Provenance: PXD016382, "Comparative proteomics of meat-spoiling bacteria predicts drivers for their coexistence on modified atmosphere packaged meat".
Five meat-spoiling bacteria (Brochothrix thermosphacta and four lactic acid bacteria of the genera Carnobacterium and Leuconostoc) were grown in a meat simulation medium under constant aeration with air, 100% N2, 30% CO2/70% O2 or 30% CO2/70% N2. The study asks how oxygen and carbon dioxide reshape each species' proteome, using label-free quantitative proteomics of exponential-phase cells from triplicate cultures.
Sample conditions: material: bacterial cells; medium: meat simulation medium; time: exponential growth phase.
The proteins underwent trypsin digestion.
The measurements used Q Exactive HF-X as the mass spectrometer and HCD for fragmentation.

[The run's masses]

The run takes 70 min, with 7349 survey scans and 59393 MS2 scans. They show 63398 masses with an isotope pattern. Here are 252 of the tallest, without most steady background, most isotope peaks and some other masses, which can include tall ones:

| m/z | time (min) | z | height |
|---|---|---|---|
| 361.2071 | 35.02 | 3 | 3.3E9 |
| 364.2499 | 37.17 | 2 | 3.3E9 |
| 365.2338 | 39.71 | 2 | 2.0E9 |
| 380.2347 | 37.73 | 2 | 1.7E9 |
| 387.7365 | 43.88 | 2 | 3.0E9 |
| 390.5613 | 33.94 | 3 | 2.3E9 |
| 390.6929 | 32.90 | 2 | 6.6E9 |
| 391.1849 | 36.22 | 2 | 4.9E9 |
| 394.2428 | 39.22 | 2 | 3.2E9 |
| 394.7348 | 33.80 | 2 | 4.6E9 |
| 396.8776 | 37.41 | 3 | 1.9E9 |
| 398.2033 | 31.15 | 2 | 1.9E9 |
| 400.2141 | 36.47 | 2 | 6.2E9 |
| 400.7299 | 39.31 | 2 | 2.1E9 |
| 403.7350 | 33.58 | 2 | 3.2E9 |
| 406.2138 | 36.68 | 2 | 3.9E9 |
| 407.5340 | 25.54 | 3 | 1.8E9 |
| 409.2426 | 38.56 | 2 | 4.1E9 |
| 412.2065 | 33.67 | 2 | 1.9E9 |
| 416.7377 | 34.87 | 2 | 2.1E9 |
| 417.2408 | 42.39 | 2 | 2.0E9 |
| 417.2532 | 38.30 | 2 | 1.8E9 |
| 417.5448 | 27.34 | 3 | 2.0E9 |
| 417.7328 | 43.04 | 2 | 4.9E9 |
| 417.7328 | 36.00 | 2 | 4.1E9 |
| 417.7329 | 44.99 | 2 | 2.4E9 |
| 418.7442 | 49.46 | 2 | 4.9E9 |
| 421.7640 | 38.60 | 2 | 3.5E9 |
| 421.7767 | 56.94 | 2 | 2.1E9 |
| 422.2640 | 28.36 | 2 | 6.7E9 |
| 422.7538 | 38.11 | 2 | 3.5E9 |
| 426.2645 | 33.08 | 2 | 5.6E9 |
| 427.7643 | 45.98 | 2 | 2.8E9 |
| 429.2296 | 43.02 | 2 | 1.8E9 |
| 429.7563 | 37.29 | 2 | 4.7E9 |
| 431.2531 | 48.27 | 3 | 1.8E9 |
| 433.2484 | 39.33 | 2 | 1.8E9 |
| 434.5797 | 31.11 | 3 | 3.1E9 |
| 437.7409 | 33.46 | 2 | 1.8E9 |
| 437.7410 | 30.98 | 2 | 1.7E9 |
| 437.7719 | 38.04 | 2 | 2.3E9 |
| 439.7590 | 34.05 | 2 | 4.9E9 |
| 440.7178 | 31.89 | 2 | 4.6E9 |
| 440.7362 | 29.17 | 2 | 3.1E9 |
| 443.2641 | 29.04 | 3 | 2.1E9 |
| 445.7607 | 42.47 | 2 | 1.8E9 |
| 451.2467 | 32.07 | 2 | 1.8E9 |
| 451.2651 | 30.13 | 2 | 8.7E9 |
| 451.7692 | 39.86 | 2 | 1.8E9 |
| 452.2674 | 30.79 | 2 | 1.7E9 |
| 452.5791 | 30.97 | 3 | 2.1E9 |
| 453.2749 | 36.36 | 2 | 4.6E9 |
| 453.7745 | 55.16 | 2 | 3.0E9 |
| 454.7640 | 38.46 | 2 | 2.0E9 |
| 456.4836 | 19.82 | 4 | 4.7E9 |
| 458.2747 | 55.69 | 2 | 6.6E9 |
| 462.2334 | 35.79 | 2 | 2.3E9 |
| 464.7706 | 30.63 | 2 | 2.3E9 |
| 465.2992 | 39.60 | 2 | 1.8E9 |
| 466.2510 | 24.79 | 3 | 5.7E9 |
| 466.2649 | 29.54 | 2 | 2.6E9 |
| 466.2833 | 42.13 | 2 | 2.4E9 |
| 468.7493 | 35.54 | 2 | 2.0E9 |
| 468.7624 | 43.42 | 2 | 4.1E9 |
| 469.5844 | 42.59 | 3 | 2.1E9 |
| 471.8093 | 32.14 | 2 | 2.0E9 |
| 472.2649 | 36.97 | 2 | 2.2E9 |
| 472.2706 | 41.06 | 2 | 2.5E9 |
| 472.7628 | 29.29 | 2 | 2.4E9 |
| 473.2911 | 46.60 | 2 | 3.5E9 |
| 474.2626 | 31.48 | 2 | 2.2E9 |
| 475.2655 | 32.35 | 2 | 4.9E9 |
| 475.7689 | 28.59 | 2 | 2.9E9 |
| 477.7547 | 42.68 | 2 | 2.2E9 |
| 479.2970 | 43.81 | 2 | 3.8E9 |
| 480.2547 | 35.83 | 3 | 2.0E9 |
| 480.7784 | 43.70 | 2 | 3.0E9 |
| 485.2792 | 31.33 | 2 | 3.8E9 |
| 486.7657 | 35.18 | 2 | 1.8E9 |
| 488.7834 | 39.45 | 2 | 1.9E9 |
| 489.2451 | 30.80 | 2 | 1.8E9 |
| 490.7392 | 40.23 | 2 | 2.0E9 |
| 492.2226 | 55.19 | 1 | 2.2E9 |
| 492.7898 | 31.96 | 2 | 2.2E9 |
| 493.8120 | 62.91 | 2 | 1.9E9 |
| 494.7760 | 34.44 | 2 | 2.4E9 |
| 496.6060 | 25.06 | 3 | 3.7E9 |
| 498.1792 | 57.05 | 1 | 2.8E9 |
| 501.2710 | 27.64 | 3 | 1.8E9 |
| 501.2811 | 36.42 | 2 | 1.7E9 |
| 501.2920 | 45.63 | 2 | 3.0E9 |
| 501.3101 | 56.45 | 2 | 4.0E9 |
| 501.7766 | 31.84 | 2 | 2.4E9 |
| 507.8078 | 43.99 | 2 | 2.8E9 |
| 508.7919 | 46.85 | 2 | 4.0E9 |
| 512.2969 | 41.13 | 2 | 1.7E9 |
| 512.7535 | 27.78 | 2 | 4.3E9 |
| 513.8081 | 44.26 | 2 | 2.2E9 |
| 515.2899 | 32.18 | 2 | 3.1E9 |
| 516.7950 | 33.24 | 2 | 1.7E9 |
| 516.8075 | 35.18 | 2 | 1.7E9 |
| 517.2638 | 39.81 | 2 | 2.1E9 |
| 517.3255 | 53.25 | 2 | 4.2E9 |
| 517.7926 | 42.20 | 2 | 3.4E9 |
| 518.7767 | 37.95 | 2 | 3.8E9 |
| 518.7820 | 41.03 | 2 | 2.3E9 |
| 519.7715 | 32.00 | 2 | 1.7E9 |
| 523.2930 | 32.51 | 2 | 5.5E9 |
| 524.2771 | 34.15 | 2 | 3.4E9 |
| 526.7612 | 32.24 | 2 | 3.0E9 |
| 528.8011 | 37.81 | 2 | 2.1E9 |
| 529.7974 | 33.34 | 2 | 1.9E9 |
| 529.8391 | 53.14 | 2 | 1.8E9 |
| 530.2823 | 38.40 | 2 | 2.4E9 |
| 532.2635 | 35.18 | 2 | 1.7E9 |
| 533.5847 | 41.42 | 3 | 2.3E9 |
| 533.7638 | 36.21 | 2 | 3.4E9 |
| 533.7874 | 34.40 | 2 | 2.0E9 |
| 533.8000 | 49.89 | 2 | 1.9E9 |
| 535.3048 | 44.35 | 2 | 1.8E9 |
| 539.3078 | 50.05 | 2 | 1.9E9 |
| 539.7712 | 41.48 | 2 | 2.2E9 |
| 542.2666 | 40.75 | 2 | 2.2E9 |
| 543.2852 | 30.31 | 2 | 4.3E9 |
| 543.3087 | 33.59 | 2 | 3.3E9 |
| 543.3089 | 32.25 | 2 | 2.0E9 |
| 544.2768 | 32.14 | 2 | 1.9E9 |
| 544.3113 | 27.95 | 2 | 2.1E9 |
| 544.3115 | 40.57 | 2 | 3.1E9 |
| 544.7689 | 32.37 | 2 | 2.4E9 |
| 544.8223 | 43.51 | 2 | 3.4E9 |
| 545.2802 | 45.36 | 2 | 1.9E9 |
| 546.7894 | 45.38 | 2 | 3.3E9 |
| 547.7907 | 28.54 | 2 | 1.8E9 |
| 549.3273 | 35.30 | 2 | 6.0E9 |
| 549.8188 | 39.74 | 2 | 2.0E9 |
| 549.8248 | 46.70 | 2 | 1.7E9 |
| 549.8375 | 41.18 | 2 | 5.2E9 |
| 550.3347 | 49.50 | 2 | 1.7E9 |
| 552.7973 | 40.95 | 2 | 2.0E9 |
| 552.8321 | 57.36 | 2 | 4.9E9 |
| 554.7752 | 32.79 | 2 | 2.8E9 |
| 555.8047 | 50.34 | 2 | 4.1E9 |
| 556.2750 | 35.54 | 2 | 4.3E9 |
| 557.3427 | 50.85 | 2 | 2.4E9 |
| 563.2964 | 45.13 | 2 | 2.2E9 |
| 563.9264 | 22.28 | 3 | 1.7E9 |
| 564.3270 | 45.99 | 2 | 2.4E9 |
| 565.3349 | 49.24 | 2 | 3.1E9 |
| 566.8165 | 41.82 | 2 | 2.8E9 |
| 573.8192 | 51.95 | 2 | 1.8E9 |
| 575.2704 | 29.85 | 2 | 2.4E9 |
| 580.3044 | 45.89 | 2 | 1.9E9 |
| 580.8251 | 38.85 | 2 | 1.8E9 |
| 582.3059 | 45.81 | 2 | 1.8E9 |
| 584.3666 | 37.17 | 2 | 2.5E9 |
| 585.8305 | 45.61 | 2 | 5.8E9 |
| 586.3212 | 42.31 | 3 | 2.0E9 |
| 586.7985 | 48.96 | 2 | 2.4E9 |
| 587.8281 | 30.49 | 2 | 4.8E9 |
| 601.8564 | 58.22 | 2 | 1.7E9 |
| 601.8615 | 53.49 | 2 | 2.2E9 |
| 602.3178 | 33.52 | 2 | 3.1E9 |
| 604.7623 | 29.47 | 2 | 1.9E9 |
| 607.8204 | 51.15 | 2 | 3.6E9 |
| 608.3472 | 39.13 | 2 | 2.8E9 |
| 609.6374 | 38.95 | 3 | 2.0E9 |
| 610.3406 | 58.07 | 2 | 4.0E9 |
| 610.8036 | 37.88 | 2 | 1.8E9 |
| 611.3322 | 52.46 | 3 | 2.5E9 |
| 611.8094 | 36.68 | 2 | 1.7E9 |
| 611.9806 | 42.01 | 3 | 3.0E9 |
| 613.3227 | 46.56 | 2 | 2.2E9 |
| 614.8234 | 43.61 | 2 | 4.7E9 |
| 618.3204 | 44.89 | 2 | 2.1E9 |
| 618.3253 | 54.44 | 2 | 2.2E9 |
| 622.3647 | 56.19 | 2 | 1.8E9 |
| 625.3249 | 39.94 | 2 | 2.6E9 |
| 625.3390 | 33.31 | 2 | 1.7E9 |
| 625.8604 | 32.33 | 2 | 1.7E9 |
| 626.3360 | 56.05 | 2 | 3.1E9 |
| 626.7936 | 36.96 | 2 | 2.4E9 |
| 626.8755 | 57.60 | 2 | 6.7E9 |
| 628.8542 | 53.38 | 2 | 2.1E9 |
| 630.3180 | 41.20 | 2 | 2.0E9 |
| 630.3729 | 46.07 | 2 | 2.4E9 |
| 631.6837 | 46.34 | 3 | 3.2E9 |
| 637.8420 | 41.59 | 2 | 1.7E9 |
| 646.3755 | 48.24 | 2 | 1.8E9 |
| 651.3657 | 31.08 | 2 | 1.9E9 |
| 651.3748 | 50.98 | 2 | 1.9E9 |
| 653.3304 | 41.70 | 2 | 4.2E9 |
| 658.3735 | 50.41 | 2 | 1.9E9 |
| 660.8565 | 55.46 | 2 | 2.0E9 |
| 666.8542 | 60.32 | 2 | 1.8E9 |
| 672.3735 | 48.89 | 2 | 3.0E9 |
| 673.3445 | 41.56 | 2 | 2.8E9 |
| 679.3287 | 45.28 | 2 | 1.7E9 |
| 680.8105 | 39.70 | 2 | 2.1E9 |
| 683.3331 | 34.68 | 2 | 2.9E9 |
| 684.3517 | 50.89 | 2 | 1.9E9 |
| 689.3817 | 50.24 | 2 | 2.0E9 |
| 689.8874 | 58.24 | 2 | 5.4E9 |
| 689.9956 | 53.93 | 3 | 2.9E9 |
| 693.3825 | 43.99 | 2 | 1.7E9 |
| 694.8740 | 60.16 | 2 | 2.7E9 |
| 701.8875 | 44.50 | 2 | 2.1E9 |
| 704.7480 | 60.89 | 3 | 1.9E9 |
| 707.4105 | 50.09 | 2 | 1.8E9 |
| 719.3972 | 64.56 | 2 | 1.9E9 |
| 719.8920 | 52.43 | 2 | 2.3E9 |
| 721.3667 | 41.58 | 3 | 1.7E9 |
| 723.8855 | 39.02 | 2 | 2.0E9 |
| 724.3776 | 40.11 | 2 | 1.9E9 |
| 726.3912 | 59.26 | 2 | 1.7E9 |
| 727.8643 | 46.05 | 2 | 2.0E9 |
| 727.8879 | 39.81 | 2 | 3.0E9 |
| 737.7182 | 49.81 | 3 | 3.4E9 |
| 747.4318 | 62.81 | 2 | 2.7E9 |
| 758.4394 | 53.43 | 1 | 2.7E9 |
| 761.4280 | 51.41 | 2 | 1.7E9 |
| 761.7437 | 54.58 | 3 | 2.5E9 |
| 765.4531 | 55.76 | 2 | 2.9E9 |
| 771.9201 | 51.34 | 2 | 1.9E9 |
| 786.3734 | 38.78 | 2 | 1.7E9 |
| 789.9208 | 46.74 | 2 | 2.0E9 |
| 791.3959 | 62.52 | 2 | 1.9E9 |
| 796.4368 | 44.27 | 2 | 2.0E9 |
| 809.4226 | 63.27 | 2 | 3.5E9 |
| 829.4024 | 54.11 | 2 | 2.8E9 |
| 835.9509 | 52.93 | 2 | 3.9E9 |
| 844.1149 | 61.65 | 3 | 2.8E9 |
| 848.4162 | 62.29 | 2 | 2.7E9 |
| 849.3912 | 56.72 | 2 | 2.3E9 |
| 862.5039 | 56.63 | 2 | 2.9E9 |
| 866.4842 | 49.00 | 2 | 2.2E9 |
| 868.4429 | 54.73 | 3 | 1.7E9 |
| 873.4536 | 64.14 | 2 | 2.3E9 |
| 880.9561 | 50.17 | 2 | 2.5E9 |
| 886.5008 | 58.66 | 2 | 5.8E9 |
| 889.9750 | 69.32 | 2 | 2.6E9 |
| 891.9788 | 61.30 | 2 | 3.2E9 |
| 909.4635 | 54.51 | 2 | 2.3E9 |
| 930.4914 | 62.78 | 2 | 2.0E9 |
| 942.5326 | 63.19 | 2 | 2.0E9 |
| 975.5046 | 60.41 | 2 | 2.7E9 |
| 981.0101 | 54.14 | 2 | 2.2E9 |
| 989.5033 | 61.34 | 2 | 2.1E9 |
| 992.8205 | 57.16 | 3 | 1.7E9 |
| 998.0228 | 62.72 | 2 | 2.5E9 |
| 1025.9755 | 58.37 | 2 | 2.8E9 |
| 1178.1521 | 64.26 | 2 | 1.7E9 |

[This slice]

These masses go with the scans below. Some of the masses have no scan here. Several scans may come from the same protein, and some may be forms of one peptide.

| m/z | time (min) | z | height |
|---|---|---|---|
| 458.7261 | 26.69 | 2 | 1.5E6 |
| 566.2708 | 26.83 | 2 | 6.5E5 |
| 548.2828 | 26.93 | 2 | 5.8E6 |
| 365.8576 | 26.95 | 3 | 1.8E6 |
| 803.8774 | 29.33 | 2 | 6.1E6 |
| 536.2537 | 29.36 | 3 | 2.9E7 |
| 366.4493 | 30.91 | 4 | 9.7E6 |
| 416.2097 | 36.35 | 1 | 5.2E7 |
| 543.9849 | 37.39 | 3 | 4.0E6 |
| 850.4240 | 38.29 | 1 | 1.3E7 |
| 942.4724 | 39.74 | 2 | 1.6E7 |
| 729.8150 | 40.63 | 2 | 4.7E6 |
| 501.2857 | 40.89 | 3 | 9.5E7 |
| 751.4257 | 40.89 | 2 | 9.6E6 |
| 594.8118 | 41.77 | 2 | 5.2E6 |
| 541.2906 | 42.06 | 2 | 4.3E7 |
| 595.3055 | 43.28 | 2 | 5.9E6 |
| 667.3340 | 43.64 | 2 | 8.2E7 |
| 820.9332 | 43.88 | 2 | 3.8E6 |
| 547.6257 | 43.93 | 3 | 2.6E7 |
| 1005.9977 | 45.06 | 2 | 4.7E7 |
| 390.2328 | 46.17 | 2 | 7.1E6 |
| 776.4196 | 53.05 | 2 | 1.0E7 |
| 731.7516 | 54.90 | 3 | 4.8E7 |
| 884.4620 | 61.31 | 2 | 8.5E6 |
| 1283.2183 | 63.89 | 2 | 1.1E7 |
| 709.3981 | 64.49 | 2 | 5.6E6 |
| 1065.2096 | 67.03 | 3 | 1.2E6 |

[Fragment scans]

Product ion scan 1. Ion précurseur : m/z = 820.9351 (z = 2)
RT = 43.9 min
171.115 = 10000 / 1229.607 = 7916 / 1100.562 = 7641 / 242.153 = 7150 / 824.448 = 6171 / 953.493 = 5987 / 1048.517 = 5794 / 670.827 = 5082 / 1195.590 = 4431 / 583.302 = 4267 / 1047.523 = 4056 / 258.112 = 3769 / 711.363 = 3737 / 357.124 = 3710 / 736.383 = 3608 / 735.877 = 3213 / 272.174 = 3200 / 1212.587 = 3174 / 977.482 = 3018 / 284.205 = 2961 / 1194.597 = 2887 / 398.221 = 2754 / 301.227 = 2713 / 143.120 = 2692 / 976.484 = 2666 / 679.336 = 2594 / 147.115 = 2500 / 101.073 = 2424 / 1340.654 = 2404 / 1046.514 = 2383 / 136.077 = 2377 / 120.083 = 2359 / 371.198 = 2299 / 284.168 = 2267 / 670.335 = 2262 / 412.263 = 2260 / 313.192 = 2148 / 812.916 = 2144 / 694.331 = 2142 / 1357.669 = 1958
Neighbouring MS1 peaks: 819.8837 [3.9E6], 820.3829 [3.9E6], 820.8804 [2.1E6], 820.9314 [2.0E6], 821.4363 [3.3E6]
Peptide matches:
1. VALQEFELQNANHK - 0.99
From: Xaa-Pro dipeptidyl-peptidase (C122C_1982, A0ABM9UZ87)
Labelled peaks: b2 (171.115), y10 (1229.607), y9 (1100.562), int LQ (242.153), y7 (824.448), y8 (953.493), y11-NH3(2+) (670.827), y5 (583.302), int QE (258.112), y6 (711.363), y12(2+)+i (736.383), y12(2+) (735.877), y10-NH3 (1212.587), y3 (398.221), a2 (143.120), y11(2+) (679.336), y1 (147.115), imm. Q (101.073), b12-NH3 (1340.654), imm. F (120.083), int LQE (371.198), y11-H2O(2+) (670.335), b4 (412.263), int ALQ (313.192), y6-NH3 (694.331)

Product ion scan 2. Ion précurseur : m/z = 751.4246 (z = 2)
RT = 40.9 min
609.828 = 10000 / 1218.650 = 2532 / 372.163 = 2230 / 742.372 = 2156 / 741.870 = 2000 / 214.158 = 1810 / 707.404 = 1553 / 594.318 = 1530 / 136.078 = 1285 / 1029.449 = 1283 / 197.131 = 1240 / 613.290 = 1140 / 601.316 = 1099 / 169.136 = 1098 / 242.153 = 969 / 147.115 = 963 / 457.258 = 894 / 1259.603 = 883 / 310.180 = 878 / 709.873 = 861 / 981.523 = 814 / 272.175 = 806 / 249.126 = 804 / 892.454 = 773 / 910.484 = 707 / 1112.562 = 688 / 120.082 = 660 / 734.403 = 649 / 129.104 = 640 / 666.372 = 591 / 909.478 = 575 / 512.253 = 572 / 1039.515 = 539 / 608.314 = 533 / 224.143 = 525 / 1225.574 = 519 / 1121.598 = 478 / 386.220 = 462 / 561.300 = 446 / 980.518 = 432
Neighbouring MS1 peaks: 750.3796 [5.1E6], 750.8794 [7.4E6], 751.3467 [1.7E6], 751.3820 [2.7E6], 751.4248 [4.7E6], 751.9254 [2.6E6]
Peptide matches:
1. IGIPSNNVLHANPR - 0.99
From: Gamma-glutamyl-gamma-aminobutyrate hydrolase family protein (KIJ12_00695, A0A9Q3XTH6)
Labelled peaks: y11(2+) (609.828), y11 (1218.650), y6 (707.404), y5 (594.318), y11-NH3(2+) (601.316), y4 (457.258), y2 (272.175), y12(2+) (666.372), int PSNNV (512.253), y10 (1121.598), y3 (386.220), y10(2+) (561.300)

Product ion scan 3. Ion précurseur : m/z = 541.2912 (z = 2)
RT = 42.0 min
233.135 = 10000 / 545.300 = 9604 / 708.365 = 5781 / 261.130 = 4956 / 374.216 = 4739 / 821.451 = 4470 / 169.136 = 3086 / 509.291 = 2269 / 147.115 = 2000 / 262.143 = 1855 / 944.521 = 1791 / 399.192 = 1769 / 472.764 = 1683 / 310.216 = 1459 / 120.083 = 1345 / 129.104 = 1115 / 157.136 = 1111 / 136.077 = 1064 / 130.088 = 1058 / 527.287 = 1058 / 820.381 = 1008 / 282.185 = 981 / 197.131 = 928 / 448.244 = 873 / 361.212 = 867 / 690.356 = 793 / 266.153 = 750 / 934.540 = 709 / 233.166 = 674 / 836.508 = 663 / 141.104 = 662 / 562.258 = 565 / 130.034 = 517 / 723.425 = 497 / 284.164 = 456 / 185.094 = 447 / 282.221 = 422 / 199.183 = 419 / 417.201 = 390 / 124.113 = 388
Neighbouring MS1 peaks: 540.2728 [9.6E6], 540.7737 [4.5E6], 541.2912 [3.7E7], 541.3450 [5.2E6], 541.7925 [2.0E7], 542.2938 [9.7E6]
Peptide matches:
1. M(ox)LLYPSVDK - 0.99
From: DNA-directed RNA polymerase subunit omega (rpoZ, A0A9Q3SYA3)
Labelled peaks: a2 (233.135), y5 (545.300), y6 (708.365), b2 (261.130), b3 (374.216), y7 (821.451), p-CH4SO(2+) (509.291), y1 (147.115), y2 (262.143), int PSVD (399.192), b3-CH4SO (310.216), y1-H2O (129.104), imm. Y (136.077), y1-NH3 (130.088), y5-H2O (527.287), b2-CH4SO (197.131), y4 (448.244), y3 (361.212), y6-H2O (690.356), int PSV-H2O (266.153), y8 (934.540), int PSV (284.164), int PS (185.094)

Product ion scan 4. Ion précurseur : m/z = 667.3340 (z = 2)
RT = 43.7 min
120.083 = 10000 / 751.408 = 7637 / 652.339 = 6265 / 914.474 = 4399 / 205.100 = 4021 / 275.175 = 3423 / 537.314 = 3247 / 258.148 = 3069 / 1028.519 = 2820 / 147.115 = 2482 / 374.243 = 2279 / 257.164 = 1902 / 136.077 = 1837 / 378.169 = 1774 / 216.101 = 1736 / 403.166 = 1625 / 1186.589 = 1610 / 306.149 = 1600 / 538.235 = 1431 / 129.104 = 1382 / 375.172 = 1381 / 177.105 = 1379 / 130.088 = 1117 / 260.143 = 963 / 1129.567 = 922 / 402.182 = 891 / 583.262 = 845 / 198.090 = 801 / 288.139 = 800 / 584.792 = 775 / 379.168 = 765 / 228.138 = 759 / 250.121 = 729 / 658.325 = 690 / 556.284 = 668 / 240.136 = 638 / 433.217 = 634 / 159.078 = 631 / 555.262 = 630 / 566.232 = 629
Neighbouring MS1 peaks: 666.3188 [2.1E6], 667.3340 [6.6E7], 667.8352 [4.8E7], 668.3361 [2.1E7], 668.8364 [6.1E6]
Peptide matches:
1. FGTNYVDYVQK - 0.99
From: Gamma-glutamyl-gamma-aminobutyrate hydrolase family protein (KIJ12_00695, A0A9Q3XTH6)
Labelled peaks: imm. F (120.083), y6 (751.408), y5 (652.339), y7 (914.474), b2 (205.100), y2 (275.175), y4 (537.314), y2-NH3 (258.148), y8 (1028.519), y1 (147.115), y3 (374.243), y2-H2O (257.164), imm. Y (136.077), int YVD (378.169), int TN (216.101), b4-NH3 (403.166), y10 (1186.589), b3 (306.149), y1-H2O (129.104), a2 (177.105), y1-NH3 (130.088), y9 (1129.567), b4-H2O (402.182), b5 (583.262), int TN-H2O (198.090), b3-H2O (288.139), y10-H2O(2+) (584.792), int TNY (379.168), int VQ (228.138), p-H2O(2+) (658.325), y9-H2O(2+) (556.284), int GT (159.078), a5 (555.262), b5-NH3 (566.232)

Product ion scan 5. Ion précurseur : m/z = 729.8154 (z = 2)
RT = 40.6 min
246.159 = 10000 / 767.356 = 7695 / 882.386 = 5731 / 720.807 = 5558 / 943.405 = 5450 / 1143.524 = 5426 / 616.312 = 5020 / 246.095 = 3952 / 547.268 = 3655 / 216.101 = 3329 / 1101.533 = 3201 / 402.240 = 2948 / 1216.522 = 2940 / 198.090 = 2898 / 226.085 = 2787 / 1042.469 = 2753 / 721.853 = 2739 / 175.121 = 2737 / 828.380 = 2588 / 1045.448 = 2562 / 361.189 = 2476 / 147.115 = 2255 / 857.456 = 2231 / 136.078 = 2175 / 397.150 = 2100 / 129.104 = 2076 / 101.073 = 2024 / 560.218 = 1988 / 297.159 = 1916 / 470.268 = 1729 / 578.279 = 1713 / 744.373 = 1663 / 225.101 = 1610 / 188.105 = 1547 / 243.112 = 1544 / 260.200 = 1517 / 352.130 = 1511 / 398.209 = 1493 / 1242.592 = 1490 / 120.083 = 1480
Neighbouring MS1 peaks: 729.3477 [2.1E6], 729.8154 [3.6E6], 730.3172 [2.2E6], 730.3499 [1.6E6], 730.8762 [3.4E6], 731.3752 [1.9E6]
Peptide matches:
1. QNGNYDGYWDAR - 0.99
From: Xaa-Pro dipeptidyl-peptidase (C122C_1982, A0ABM9UZ87)
Labelled peaks: y2 (246.159), y6 (767.356), y7 (882.386), p-H2O(2+) (720.807), y4 (547.268), y10 (1216.522), b2-NH3 (226.085), y1 (175.121), y8 (1045.448), y3 (361.189), imm. Y (136.078), b4-NH3 (397.150), a1 (101.073), b5-NH3 (560.218), b2-H2O (225.101), b2 (243.112)

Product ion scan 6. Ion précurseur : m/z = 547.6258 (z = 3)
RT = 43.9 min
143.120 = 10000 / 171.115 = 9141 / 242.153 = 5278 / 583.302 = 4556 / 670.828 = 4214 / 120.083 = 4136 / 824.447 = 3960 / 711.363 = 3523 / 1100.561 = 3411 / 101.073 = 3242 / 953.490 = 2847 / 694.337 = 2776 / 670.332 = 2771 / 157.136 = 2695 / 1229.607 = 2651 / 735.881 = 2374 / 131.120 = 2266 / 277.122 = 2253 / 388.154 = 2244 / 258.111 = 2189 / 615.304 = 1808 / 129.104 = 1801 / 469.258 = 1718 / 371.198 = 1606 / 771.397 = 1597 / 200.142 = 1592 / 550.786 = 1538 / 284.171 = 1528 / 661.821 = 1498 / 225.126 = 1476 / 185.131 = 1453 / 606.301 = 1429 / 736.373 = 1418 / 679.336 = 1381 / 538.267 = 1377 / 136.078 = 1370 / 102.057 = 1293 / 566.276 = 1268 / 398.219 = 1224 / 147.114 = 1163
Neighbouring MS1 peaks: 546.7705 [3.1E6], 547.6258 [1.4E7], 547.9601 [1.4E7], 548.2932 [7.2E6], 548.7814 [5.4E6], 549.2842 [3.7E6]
The same neutral mass as scan 1, in a different charge state and at about the same time. The peaks in common include scan 1's y5, y6, y7, y8, y9, y10, y11(2+) and y12(2+).
Peptide matches:
1. VALQEFELQNANHK - 0.99
From: Xaa-Pro dipeptidyl-peptidase (C122C_1982, A0ABM9UZ87)
Labelled peaks: a2 (143.120), b2 (171.115), int LQ (242.153), y5 (583.302), y11-NH3(2+) (670.828), imm. F (120.083), y7 (824.447), y6 (711.363), y9 (1100.561), imm. Q (101.073), y8 (953.490), y6-NH3 (694.337), y11-H2O(2+) (670.332), int AL-CO (157.136), y10 (1229.607), y12(2+) (735.881), int EF (277.122), int QE (258.111), y10(2+) (615.304), y1-H2O (129.104), y4 (469.258), int LQE (371.198), y13(2+) (771.397), y9(2+) (550.786), y2 (284.171), int AL (185.131), y10-H2O(2+) (606.301), y11(2+) (679.336), imm. E (102.057), y5-NH3 (566.276), y3 (398.219), y1 (147.114)

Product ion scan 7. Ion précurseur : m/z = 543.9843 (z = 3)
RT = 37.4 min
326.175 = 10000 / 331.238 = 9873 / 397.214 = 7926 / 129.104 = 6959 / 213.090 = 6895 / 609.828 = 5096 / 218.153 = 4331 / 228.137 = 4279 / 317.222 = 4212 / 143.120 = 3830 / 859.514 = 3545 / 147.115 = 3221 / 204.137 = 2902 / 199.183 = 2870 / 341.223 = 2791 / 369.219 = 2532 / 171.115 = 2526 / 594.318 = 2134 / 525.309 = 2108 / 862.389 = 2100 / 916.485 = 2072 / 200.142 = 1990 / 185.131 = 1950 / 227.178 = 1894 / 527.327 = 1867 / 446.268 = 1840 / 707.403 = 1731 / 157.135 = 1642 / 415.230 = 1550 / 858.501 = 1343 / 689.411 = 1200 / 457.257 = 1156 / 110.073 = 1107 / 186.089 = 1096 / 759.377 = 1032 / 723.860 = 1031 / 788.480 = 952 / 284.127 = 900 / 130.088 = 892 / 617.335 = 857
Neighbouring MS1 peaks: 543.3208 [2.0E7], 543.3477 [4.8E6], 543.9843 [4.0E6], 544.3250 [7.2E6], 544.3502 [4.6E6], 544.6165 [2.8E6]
Against scan 2, this peptide measures about 128.10 Da heavier. Shared peaks include scan 2's y4, y5, y6 and y11(2+).
Peptide matches:
1. KIGIPSNNVLHANPR - 0.90
From: Gamma-glutamyl-gamma-aminobutyrate hydrolase family protein (KIJ12_00695, A0A9Q3XTH6)
Labelled peaks: y11(2+) (609.828), y5 (594.318), y6 (707.403), y4 (457.257), imm. H (110.073)

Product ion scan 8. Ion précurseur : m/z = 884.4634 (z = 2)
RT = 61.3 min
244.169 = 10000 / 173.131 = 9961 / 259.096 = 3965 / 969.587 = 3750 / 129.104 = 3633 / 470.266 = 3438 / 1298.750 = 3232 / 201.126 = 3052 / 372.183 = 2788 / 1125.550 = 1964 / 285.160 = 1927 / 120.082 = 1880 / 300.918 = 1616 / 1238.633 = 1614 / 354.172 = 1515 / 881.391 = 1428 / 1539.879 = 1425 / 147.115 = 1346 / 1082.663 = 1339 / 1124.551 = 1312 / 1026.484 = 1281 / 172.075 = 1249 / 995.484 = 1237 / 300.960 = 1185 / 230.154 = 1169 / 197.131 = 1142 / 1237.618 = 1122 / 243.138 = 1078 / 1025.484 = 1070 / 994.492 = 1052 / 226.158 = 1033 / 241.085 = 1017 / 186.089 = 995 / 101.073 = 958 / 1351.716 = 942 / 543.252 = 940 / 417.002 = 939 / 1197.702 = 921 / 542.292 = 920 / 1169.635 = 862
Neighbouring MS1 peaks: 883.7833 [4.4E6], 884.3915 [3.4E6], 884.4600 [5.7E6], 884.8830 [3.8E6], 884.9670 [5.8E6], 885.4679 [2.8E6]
Peptide matches: not identified

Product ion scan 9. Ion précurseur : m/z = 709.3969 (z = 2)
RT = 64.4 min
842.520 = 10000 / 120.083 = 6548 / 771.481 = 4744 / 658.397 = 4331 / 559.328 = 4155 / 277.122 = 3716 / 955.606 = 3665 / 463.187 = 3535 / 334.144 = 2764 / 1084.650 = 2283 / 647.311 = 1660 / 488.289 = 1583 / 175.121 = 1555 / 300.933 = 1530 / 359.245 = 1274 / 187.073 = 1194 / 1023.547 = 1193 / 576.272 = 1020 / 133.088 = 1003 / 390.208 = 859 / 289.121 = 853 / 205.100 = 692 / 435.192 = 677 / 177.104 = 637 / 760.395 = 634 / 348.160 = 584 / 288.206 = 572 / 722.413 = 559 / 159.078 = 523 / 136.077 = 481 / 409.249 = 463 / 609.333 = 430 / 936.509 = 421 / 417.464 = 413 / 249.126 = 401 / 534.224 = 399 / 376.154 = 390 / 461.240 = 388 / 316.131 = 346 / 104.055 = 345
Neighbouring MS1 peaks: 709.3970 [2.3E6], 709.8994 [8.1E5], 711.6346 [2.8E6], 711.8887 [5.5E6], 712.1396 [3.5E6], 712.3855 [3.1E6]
Peptide matches:
1. DAFEIALVAEAIR - 0.99
From: Gamma-glutamyl-gamma-aminobutyrate hydrolase family protein (KIJ12_00695, A0A9Q3XTH6)
Labelled peaks: y8 (842.520), imm. F (120.083), y7 (771.481), y6 (658.397), y5 (559.328), int FE (277.122), y9 (955.606), b4 (463.187), b3 (334.144), y10 (1084.650), b6 (647.311), y4 (488.289), y1 (175.121), y3 (359.245), b2 (187.073), b5 (576.272), int FEI (390.208), a4 (435.192), b7 (760.395), int AFE (348.160), y2 (288.206), a2 (159.078), int FE-CO (249.126), b3-H2O (316.131)

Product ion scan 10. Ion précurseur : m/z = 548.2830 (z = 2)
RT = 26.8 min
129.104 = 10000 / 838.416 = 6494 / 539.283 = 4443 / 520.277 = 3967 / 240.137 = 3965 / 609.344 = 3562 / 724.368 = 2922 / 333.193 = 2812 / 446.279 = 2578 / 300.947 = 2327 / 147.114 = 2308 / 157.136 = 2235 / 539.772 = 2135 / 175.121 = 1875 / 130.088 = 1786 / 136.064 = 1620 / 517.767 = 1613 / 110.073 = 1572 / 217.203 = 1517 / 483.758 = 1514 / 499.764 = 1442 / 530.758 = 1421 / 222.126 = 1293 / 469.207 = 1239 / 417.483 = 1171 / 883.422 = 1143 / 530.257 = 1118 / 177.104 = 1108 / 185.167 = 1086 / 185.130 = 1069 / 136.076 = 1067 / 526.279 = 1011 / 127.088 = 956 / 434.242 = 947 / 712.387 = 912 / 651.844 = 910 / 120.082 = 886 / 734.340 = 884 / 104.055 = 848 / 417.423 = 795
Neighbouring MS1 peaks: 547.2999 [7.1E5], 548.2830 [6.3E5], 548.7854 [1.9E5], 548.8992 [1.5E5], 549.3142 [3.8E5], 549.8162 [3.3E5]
Peptide matches:
1. EKNDYISAR - 0.99
From: Nucleoside transport protein (C122C_1144, A0ABM9UZR9)
Labelled peaks: y7 (838.416), p-H2O(2+) (539.283), b2-H2O (240.137), y5 (609.344), y6 (724.368), y3 (333.193), y4 (446.279), p-NH3(2+) (539.772), y1 (175.121), y8(2+) (483.758), b4-H2O (469.207), imm. Y (136.076)

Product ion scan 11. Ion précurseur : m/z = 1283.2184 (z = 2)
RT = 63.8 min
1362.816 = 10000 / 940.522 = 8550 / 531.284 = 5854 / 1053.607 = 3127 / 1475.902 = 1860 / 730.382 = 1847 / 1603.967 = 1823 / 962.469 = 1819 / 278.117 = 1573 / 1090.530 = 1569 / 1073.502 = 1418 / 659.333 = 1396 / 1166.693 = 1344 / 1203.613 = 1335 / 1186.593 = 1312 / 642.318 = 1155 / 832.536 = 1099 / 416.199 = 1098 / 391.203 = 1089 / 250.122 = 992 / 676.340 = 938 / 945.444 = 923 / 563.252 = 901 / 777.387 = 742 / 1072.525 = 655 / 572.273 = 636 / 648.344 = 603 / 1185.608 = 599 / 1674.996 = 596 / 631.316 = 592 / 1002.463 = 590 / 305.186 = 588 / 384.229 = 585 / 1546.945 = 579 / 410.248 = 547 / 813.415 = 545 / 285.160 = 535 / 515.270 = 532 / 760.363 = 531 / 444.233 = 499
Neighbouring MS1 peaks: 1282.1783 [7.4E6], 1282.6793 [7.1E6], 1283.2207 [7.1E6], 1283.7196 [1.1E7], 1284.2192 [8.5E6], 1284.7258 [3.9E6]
Peptide matches:
1. NYIDGLTNAGALPVILPIAQPESAK - 0.99
From: Gamma-glutamyl-gamma-aminobutyrate hydrolase family protein (KIJ12_00695, A0A9Q3XTH6)
Labelled peaks: y13 (1362.816), y9 (940.522), y5 (531.284), y10 (1053.607), y14 (1475.902), y7 (730.382), y16 (1603.967), b9 (962.469), b2 (278.117), b11 (1090.530), b11-NH3 (1073.502), y11 (1166.693), b12 (1203.613), b12-NH3 (1186.593), y6-NH3 (642.318), b3 (391.203), a2 (250.122), b6 (676.340), b9-NH3 (945.444), b5 (563.252), b7 (777.387), b11-H2O (1072.525), a6 (648.344), b12-H2O (1185.608), y17 (1674.996), b10-NH3 (1002.463), y3 (305.186), y15 (1546.945), b7-NH3 (760.363)

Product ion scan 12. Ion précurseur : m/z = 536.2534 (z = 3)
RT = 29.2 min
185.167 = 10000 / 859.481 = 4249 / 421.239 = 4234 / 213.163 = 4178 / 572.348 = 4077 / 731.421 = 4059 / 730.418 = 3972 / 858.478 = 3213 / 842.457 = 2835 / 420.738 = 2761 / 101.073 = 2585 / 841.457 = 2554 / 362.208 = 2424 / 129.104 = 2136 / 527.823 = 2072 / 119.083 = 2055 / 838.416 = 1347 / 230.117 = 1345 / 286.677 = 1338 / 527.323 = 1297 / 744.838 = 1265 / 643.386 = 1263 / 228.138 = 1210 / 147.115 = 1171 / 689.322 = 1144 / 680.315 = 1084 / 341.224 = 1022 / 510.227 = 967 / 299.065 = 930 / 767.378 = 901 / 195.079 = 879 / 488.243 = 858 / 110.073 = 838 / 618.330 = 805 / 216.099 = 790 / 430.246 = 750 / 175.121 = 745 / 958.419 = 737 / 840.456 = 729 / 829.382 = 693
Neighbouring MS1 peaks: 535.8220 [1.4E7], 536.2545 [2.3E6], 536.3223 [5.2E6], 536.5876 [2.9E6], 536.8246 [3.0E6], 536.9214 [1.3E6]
Peptide matches:
1. TQESWHAYQNNTK - 0.99
From: Xaa-Pro dipeptidyl-peptidase (C122C_1982, A0ABM9UZ87)
Labelled peaks: imm. Q (101.073), y3 (362.208), y1-H2O (129.104), y7 (838.416), b2 (230.117), y12-NH3(2+) (744.838), y1 (147.115), y11(2+) (689.322), y11-H2O(2+) (680.315), y6 (767.378), y8(2+) (488.243), imm. H (110.073)
Probable second peptide in the scan: IVQSAPISQK, 2+, precursor 535.82. Ions: b2 (213.163), b3 (341.224), y5 (572.348), y6 (643.386), y7 (730.418), y8 (858.478)

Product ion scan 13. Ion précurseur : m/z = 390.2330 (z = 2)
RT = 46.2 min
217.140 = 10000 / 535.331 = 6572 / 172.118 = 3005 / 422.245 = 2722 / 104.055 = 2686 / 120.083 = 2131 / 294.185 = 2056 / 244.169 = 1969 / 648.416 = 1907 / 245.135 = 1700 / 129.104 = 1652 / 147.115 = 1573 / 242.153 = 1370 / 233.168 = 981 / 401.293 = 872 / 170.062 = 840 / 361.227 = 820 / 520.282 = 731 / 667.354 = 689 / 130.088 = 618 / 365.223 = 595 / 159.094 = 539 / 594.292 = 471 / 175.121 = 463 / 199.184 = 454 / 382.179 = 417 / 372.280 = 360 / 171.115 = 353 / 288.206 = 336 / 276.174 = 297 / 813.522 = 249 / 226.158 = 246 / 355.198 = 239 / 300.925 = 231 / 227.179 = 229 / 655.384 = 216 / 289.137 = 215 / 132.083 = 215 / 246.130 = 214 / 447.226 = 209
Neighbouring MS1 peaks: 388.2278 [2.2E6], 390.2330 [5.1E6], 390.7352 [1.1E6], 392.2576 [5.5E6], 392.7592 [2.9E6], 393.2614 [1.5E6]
Peptide matches:
1. MIIGAFK - 0.99
From: Nucleoside transport protein (C122C_1144, A0ABM9UZR9)
Labelled peaks: a2 (217.140), y5 (535.331), y4 (422.245), imm. M (104.055), imm. F (120.083), y2 (294.185), y6 (648.416), b2 (245.135), y1-H2O (129.104), y1 (147.115), int IGA (242.153), y1-NH3 (130.088), y3 (365.223), int II-CO (199.184), int IG (171.115), y2-H2O (276.174), int II (227.179)

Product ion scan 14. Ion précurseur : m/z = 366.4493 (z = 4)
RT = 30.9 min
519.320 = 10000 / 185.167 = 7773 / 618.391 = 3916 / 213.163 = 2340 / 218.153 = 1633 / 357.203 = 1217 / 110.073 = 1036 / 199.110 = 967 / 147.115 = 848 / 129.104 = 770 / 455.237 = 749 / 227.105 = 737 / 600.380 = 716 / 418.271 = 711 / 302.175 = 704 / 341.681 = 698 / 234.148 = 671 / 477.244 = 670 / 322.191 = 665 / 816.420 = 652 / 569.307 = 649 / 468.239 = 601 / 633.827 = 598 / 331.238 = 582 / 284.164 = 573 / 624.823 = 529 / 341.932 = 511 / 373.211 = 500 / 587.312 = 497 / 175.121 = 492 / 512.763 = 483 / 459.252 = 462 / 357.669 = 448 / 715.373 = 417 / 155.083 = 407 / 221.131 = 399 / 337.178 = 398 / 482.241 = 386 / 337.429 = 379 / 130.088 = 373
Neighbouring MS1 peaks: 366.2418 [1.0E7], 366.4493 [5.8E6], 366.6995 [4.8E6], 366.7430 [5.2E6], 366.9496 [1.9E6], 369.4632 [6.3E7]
Peptide matches:
1. VPELAHTQQHFR - 0.99
From: Xaa-Pro dipeptidyl-peptidase (C122C_1982, A0ABM9UZ87)
Labelled peaks: imm. H (110.073), y11(3+) (455.237), y11(4+) (341.681), y7(2+) (477.244), y2 (322.191), y6 (816.420), y9(2+) (569.307), y7-H2O(2+) (468.239), y10(2+) (633.827), y10-H2O(2+) (624.823), y11(4+)+i (341.932), y4 (587.312), y1 (175.121), y8(2+) (512.763), y3 (459.252), y5 (715.373)
Probable second peptide in the scan: IVTSIAK, 2+, precursor 366.24. Ions: y1 (147.115), b2 (213.163), y2 (218.153), y3 (331.238), y4 (418.271), y5 (519.320), y6 (618.391)

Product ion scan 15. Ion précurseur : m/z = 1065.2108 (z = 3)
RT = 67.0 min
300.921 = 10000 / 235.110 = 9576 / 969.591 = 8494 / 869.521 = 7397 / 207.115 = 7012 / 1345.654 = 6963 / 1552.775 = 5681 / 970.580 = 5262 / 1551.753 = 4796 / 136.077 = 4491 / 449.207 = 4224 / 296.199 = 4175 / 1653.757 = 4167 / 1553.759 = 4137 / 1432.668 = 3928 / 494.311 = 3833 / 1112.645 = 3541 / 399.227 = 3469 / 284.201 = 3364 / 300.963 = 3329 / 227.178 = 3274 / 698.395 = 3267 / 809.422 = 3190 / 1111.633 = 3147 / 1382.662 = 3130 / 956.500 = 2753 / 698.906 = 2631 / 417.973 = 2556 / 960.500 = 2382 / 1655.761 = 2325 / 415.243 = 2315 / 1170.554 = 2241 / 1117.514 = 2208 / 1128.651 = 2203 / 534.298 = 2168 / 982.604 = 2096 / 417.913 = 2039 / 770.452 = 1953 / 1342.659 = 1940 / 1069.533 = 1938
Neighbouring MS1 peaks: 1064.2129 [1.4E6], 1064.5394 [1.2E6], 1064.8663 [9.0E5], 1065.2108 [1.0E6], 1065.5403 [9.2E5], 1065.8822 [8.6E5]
Peptide matches:
1. AYVDIVDALVFVGGQDVSPEYFGEEPHLK - 0.90
From: Gamma-glutamyl-gamma-aminobutyrate hydrolase family protein (KIJ12_00695, A0A9Q3XTH6)
Labelled peaks: b2 (235.110), a2 (207.115), y11 (1345.654), y28-H2O(2+) (1552.775), imm. Y (136.077), b4 (449.207), y12 (1432.668), y4 (494.311), int IVDA (399.227), int ALV (284.201), y7 (809.422), y8 (956.500), b9 (960.500)

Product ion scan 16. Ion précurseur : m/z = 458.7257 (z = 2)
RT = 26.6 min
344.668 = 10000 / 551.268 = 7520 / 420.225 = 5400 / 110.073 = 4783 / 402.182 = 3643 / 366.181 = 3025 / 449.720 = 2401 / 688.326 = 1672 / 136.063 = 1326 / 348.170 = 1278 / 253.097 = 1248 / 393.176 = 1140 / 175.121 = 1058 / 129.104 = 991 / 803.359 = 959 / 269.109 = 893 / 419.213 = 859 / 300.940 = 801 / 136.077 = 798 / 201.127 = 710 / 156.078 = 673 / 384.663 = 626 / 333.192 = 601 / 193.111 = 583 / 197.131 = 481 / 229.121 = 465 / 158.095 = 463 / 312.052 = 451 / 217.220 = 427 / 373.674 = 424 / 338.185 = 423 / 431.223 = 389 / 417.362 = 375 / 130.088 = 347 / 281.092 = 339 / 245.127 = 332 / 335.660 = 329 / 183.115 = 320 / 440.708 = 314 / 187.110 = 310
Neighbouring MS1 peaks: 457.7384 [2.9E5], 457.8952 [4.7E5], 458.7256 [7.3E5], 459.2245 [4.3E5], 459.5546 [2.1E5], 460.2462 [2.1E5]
Peptide matches:
1. LDHMSASR - 0.99
From: Nucleoside transport protein (C122C_1144, A0ABM9UZR9)
Labelled peaks: y6(2+) (344.668), y5 (551.268), y4 (420.225), imm. H (110.073), y7(2+) (402.182), b3 (366.181), p-H2O(2+) (449.720), y6 (688.326), b3-H2O (348.170), int DH (253.097), y7-H2O(2+) (393.176), y1 (175.121), y7 (803.359), int HM (269.109), a2 (201.127), y3 (333.192), b2 (229.121), y1-NH3 (158.095), a3 (338.185), y2-NH3 (245.127), y6-H2O(2+) (335.660)

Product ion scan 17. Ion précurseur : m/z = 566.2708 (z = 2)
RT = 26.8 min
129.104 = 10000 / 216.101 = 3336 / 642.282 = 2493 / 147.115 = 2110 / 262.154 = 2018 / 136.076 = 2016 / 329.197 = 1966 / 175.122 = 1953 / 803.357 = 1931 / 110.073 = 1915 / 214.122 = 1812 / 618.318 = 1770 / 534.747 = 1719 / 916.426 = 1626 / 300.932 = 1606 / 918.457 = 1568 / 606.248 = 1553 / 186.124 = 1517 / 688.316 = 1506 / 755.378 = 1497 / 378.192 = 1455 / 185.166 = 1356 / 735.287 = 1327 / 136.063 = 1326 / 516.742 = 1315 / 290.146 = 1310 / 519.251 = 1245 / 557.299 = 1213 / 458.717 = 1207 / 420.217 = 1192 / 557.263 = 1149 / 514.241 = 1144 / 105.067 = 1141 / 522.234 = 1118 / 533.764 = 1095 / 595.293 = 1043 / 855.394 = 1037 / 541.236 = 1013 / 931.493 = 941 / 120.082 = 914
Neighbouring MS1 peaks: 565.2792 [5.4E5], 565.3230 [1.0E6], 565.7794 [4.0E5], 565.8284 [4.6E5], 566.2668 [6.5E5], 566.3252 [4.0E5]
Against scan 16, this peptide measures about 215.09 Da heavier. Recurring here: that scan's y1, y4, y6 and y7.
Peptide matches:
1. SQLDHMSASR - 0.99
From: Nucleoside transport protein (C122C_1144, A0ABM9UZR9)
Labelled peaks: b2 (216.101), y2 (262.154), y1 (175.122), y7 (803.357), imm. H (110.073), y8 (916.426), y6 (688.316), y8(2+) (458.717), y4 (420.217), p-H2O(2+) (557.263), y9-NH3(2+) (514.241)

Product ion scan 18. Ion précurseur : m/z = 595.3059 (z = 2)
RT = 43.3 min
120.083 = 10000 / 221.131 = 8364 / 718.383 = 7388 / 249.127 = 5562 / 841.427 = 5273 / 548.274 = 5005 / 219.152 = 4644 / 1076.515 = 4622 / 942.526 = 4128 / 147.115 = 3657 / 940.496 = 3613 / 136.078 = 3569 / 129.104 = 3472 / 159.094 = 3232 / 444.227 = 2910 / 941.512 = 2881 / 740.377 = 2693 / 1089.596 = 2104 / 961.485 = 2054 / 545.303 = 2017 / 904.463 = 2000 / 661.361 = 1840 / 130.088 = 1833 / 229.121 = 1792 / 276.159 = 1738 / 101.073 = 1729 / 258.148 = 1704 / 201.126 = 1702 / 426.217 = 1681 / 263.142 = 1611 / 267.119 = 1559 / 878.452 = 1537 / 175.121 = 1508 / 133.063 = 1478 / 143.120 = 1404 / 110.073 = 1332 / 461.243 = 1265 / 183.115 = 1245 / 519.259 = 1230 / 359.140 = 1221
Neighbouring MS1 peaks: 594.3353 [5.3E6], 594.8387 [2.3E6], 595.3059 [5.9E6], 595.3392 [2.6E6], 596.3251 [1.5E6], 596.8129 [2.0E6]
Peptide matches:
1. LN(deam)GWGISANEK - 0.99
From: Xaa-Pro dipeptidyl-peptidase (C122C_1982, A0ABM9UZ87)
Labelled peaks: y7 (718.383), y5 (548.274), y10 (1076.515), y1 (147.115), y1-H2O (129.104), imm. W (159.094), y8-NH3(2+) (444.227), y9 (961.485), y8 (904.463), y6 (661.361), y1-NH3 (130.088), b2 (229.121), y2 (276.159), a3 (258.148), a2 (201.126), y4 (461.243), int N(deam)GW (359.140)

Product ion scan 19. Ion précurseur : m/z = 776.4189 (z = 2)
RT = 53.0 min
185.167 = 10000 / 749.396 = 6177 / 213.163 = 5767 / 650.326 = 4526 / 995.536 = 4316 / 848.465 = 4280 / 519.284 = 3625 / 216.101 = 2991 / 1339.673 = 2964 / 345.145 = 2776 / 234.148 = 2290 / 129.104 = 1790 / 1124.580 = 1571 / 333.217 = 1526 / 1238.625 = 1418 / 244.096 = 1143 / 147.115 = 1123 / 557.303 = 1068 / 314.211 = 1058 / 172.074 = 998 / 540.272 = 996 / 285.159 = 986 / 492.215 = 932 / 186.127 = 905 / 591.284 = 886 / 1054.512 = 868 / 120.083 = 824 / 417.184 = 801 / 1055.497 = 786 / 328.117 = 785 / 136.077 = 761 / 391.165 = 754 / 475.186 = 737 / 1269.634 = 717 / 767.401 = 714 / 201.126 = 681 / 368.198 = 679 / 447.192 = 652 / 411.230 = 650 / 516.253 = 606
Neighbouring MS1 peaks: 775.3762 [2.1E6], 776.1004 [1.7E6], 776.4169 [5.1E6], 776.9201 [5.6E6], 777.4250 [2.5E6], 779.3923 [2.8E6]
Peptide matches:
1. LVTNEFVVMGEVSK - 0.99
From: Nucleoside transport protein (C122C_1144, A0ABM9UZR9)
Labelled peaks: a2 (185.167), y7 (749.396), b2 (213.163), y6 (650.326), y9 (995.536), y8 (848.465), y5 (519.284), int TN (216.101), y12 (1339.673), int TNE (345.145), y2 (234.148), y1-H2O (129.104), y10 (1124.580), y3 (333.217), y11 (1238.625), int NE (244.096), y1 (147.115), b5 (557.303), b3 (314.211), b5-NH3 (540.272), int TNEF (492.215), imm. F (120.083), int VMGE (417.184), int NEF (391.165), int VT (201.126), b4-NH3 (411.230)

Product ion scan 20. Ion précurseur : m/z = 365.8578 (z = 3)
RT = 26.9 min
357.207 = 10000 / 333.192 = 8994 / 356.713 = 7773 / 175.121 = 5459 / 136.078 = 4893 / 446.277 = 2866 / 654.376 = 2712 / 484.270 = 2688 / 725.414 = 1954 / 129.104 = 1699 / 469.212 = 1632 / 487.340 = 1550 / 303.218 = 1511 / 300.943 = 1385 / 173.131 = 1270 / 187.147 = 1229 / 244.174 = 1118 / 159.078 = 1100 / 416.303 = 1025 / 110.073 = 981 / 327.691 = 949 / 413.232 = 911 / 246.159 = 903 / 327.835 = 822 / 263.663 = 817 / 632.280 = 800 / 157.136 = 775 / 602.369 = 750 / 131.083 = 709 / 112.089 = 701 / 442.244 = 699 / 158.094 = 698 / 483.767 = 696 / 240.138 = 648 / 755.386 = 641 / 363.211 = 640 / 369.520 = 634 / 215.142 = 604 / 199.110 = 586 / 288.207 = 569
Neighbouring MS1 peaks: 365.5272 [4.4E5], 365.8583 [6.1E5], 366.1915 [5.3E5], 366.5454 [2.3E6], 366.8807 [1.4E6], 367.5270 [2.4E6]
The same neutral mass as scan 10, at another charge and at about the same time. Shared peaks include scan 10's y1, y3 and y4.
Peptide matches:
1. EKNDYISAR - 0.95
From: Nucleoside transport protein (C122C_1144, A0ABM9UZR9)
Labelled peaks: y3 (333.192), y1 (175.121), imm. Y (136.078), y4 (446.277), b4-H2O (469.212), y2 (246.159), b5-H2O (632.280), y1-NH3 (158.094), b2-H2O (240.138)

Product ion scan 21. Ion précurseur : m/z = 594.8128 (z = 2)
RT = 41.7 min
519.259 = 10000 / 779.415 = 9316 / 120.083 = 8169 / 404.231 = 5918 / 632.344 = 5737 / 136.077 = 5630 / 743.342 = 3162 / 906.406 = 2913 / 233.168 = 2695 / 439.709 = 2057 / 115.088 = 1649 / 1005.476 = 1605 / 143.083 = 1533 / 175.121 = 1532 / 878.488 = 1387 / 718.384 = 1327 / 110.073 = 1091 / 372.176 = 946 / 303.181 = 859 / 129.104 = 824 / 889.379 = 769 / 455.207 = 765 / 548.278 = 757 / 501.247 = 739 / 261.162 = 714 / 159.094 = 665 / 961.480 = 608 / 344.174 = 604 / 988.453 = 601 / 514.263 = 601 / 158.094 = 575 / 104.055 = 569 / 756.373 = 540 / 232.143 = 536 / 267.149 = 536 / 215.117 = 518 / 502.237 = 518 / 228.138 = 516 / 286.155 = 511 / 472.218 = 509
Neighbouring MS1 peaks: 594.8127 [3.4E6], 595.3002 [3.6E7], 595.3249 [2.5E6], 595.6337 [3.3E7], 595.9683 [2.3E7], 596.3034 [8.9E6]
Against scan 18, this peptide measures about 0.99 Da lighter. Shared peaks include that scan's y5, y7 and y9. Moved by the same mass: scan 18's b2 to 228.138.
Peptide matches:
1. LNGWGISANEK - 0.90
From: Xaa-Pro dipeptidyl-peptidase (C122C_1982, A0ABM9UZ87)
Labelled peaks: y7 (718.384), y1-H2O (129.104), y5 (548.278), imm. W (159.094), y9 (961.480), b3-H2O (267.149), b2 (228.138)

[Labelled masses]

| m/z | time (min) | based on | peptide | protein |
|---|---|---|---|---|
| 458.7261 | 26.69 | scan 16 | LDHMSASR | Nucleoside transport protein (A0ABM9UZR9) |
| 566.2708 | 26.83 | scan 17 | SQLDHMSASR | Nucleoside transport protein (A0ABM9UZR9) |
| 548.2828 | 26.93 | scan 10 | EKNDYISAR | Nucleoside transport protein (A0ABM9UZR9) |
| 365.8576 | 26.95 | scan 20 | EKNDYISAR | Nucleoside transport protein (A0ABM9UZR9) |
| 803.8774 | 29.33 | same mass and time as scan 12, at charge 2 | TQESWHAYQNNTK | Xaa-Pro dipeptidyl-peptidase (A0ABM9UZ87) |
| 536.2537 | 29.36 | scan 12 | TQESWHAYQNNTK | Xaa-Pro dipeptidyl-peptidase (A0ABM9UZ87) |
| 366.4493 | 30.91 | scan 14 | VPELAHTQQHFR | Xaa-Pro dipeptidyl-peptidase (A0ABM9UZ87) |
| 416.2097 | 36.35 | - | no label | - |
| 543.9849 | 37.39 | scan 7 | KIGIPSNNVLHANPR | Gamma-glutamyl-gamma-aminobutyrate hydrolase family protein (A0A9Q3XTH6) |
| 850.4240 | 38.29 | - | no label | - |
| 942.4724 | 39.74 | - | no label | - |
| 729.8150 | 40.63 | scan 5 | QNGNYDGYWDAR | Xaa-Pro dipeptidyl-peptidase (A0ABM9UZ87) |
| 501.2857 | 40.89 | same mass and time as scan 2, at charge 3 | IGIPSNNVLHANPR | Gamma-glutamyl-gamma-aminobutyrate hydrolase family protein (A0A9Q3XTH6) |
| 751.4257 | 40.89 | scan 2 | IGIPSNNVLHANPR | Gamma-glutamyl-gamma-aminobutyrate hydrolase family protein (A0A9Q3XTH6) |
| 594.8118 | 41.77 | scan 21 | LNGWGISANEK | Xaa-Pro dipeptidyl-peptidase (A0ABM9UZ87) |
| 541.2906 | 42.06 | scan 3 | M(ox)LLYPSVDK | rpoZ |
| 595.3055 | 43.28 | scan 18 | LN(deam)GWGISANEK | Xaa-Pro dipeptidyl-peptidase (A0ABM9UZ87) |
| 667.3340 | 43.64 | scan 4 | FGTNYVDYVQK | Gamma-glutamyl-gamma-aminobutyrate hydrolase family protein (A0A9Q3XTH6) |
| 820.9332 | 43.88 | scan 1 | VALQEFELQNANHK | Xaa-Pro dipeptidyl-peptidase (A0ABM9UZ87) |
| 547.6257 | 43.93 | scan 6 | VALQEFELQNANHK | Xaa-Pro dipeptidyl-peptidase (A0ABM9UZ87) |
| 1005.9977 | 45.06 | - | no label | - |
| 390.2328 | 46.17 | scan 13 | MIIGAFK | Nucleoside transport protein (A0ABM9UZR9) |
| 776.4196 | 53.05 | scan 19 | LVTNEFVVMGEVSK | Nucleoside transport protein (A0ABM9UZR9) |
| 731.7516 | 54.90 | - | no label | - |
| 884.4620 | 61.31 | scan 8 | no label | - |
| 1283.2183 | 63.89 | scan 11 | NYIDGLTNAGALPVILPIAQPESAK | Gamma-glutamyl-gamma-aminobutyrate hydrolase family protein (A0A9Q3XTH6) |
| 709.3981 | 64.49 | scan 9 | DAFEIALVAEAIR | Gamma-glutamyl-gamma-aminobutyrate hydrolase family protein (A0A9Q3XTH6) |
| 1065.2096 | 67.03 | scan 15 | AYVDIVDALVFVGGQDVSPEYFGEEPHLK | Gamma-glutamyl-gamma-aminobutyrate hydrolase family protein (A0A9Q3XTH6) |

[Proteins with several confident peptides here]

- Scans 1, 5, 6, 12, 14, 18 and 21: 5 peptides of Xaa-Pro dipeptidyl-peptidase (C122C_1982, A0ABM9UZ87). These scans cover residues 441-453, 459-470, 573-583, 630-641 and 703-716 of its 796 residues.
- Scans 2, 4, 7, 9, 11 and 15: 6 peptides of Gamma-glutamyl-gamma-aminobutyrate hydrolase family protein (KIJ12_00695, A0A9Q3XTH6). These scans cover residues 4-83 and 92-104 of its 239 residues.
- Scans 10, 13, 16, 17, 19 and 20: 5 peptides of Nucleoside transport protein (C122C_1144, A0ABM9UZR9). These scans cover residues 157-166, 317-330, 363-369 and 375-383 of its 407 residues.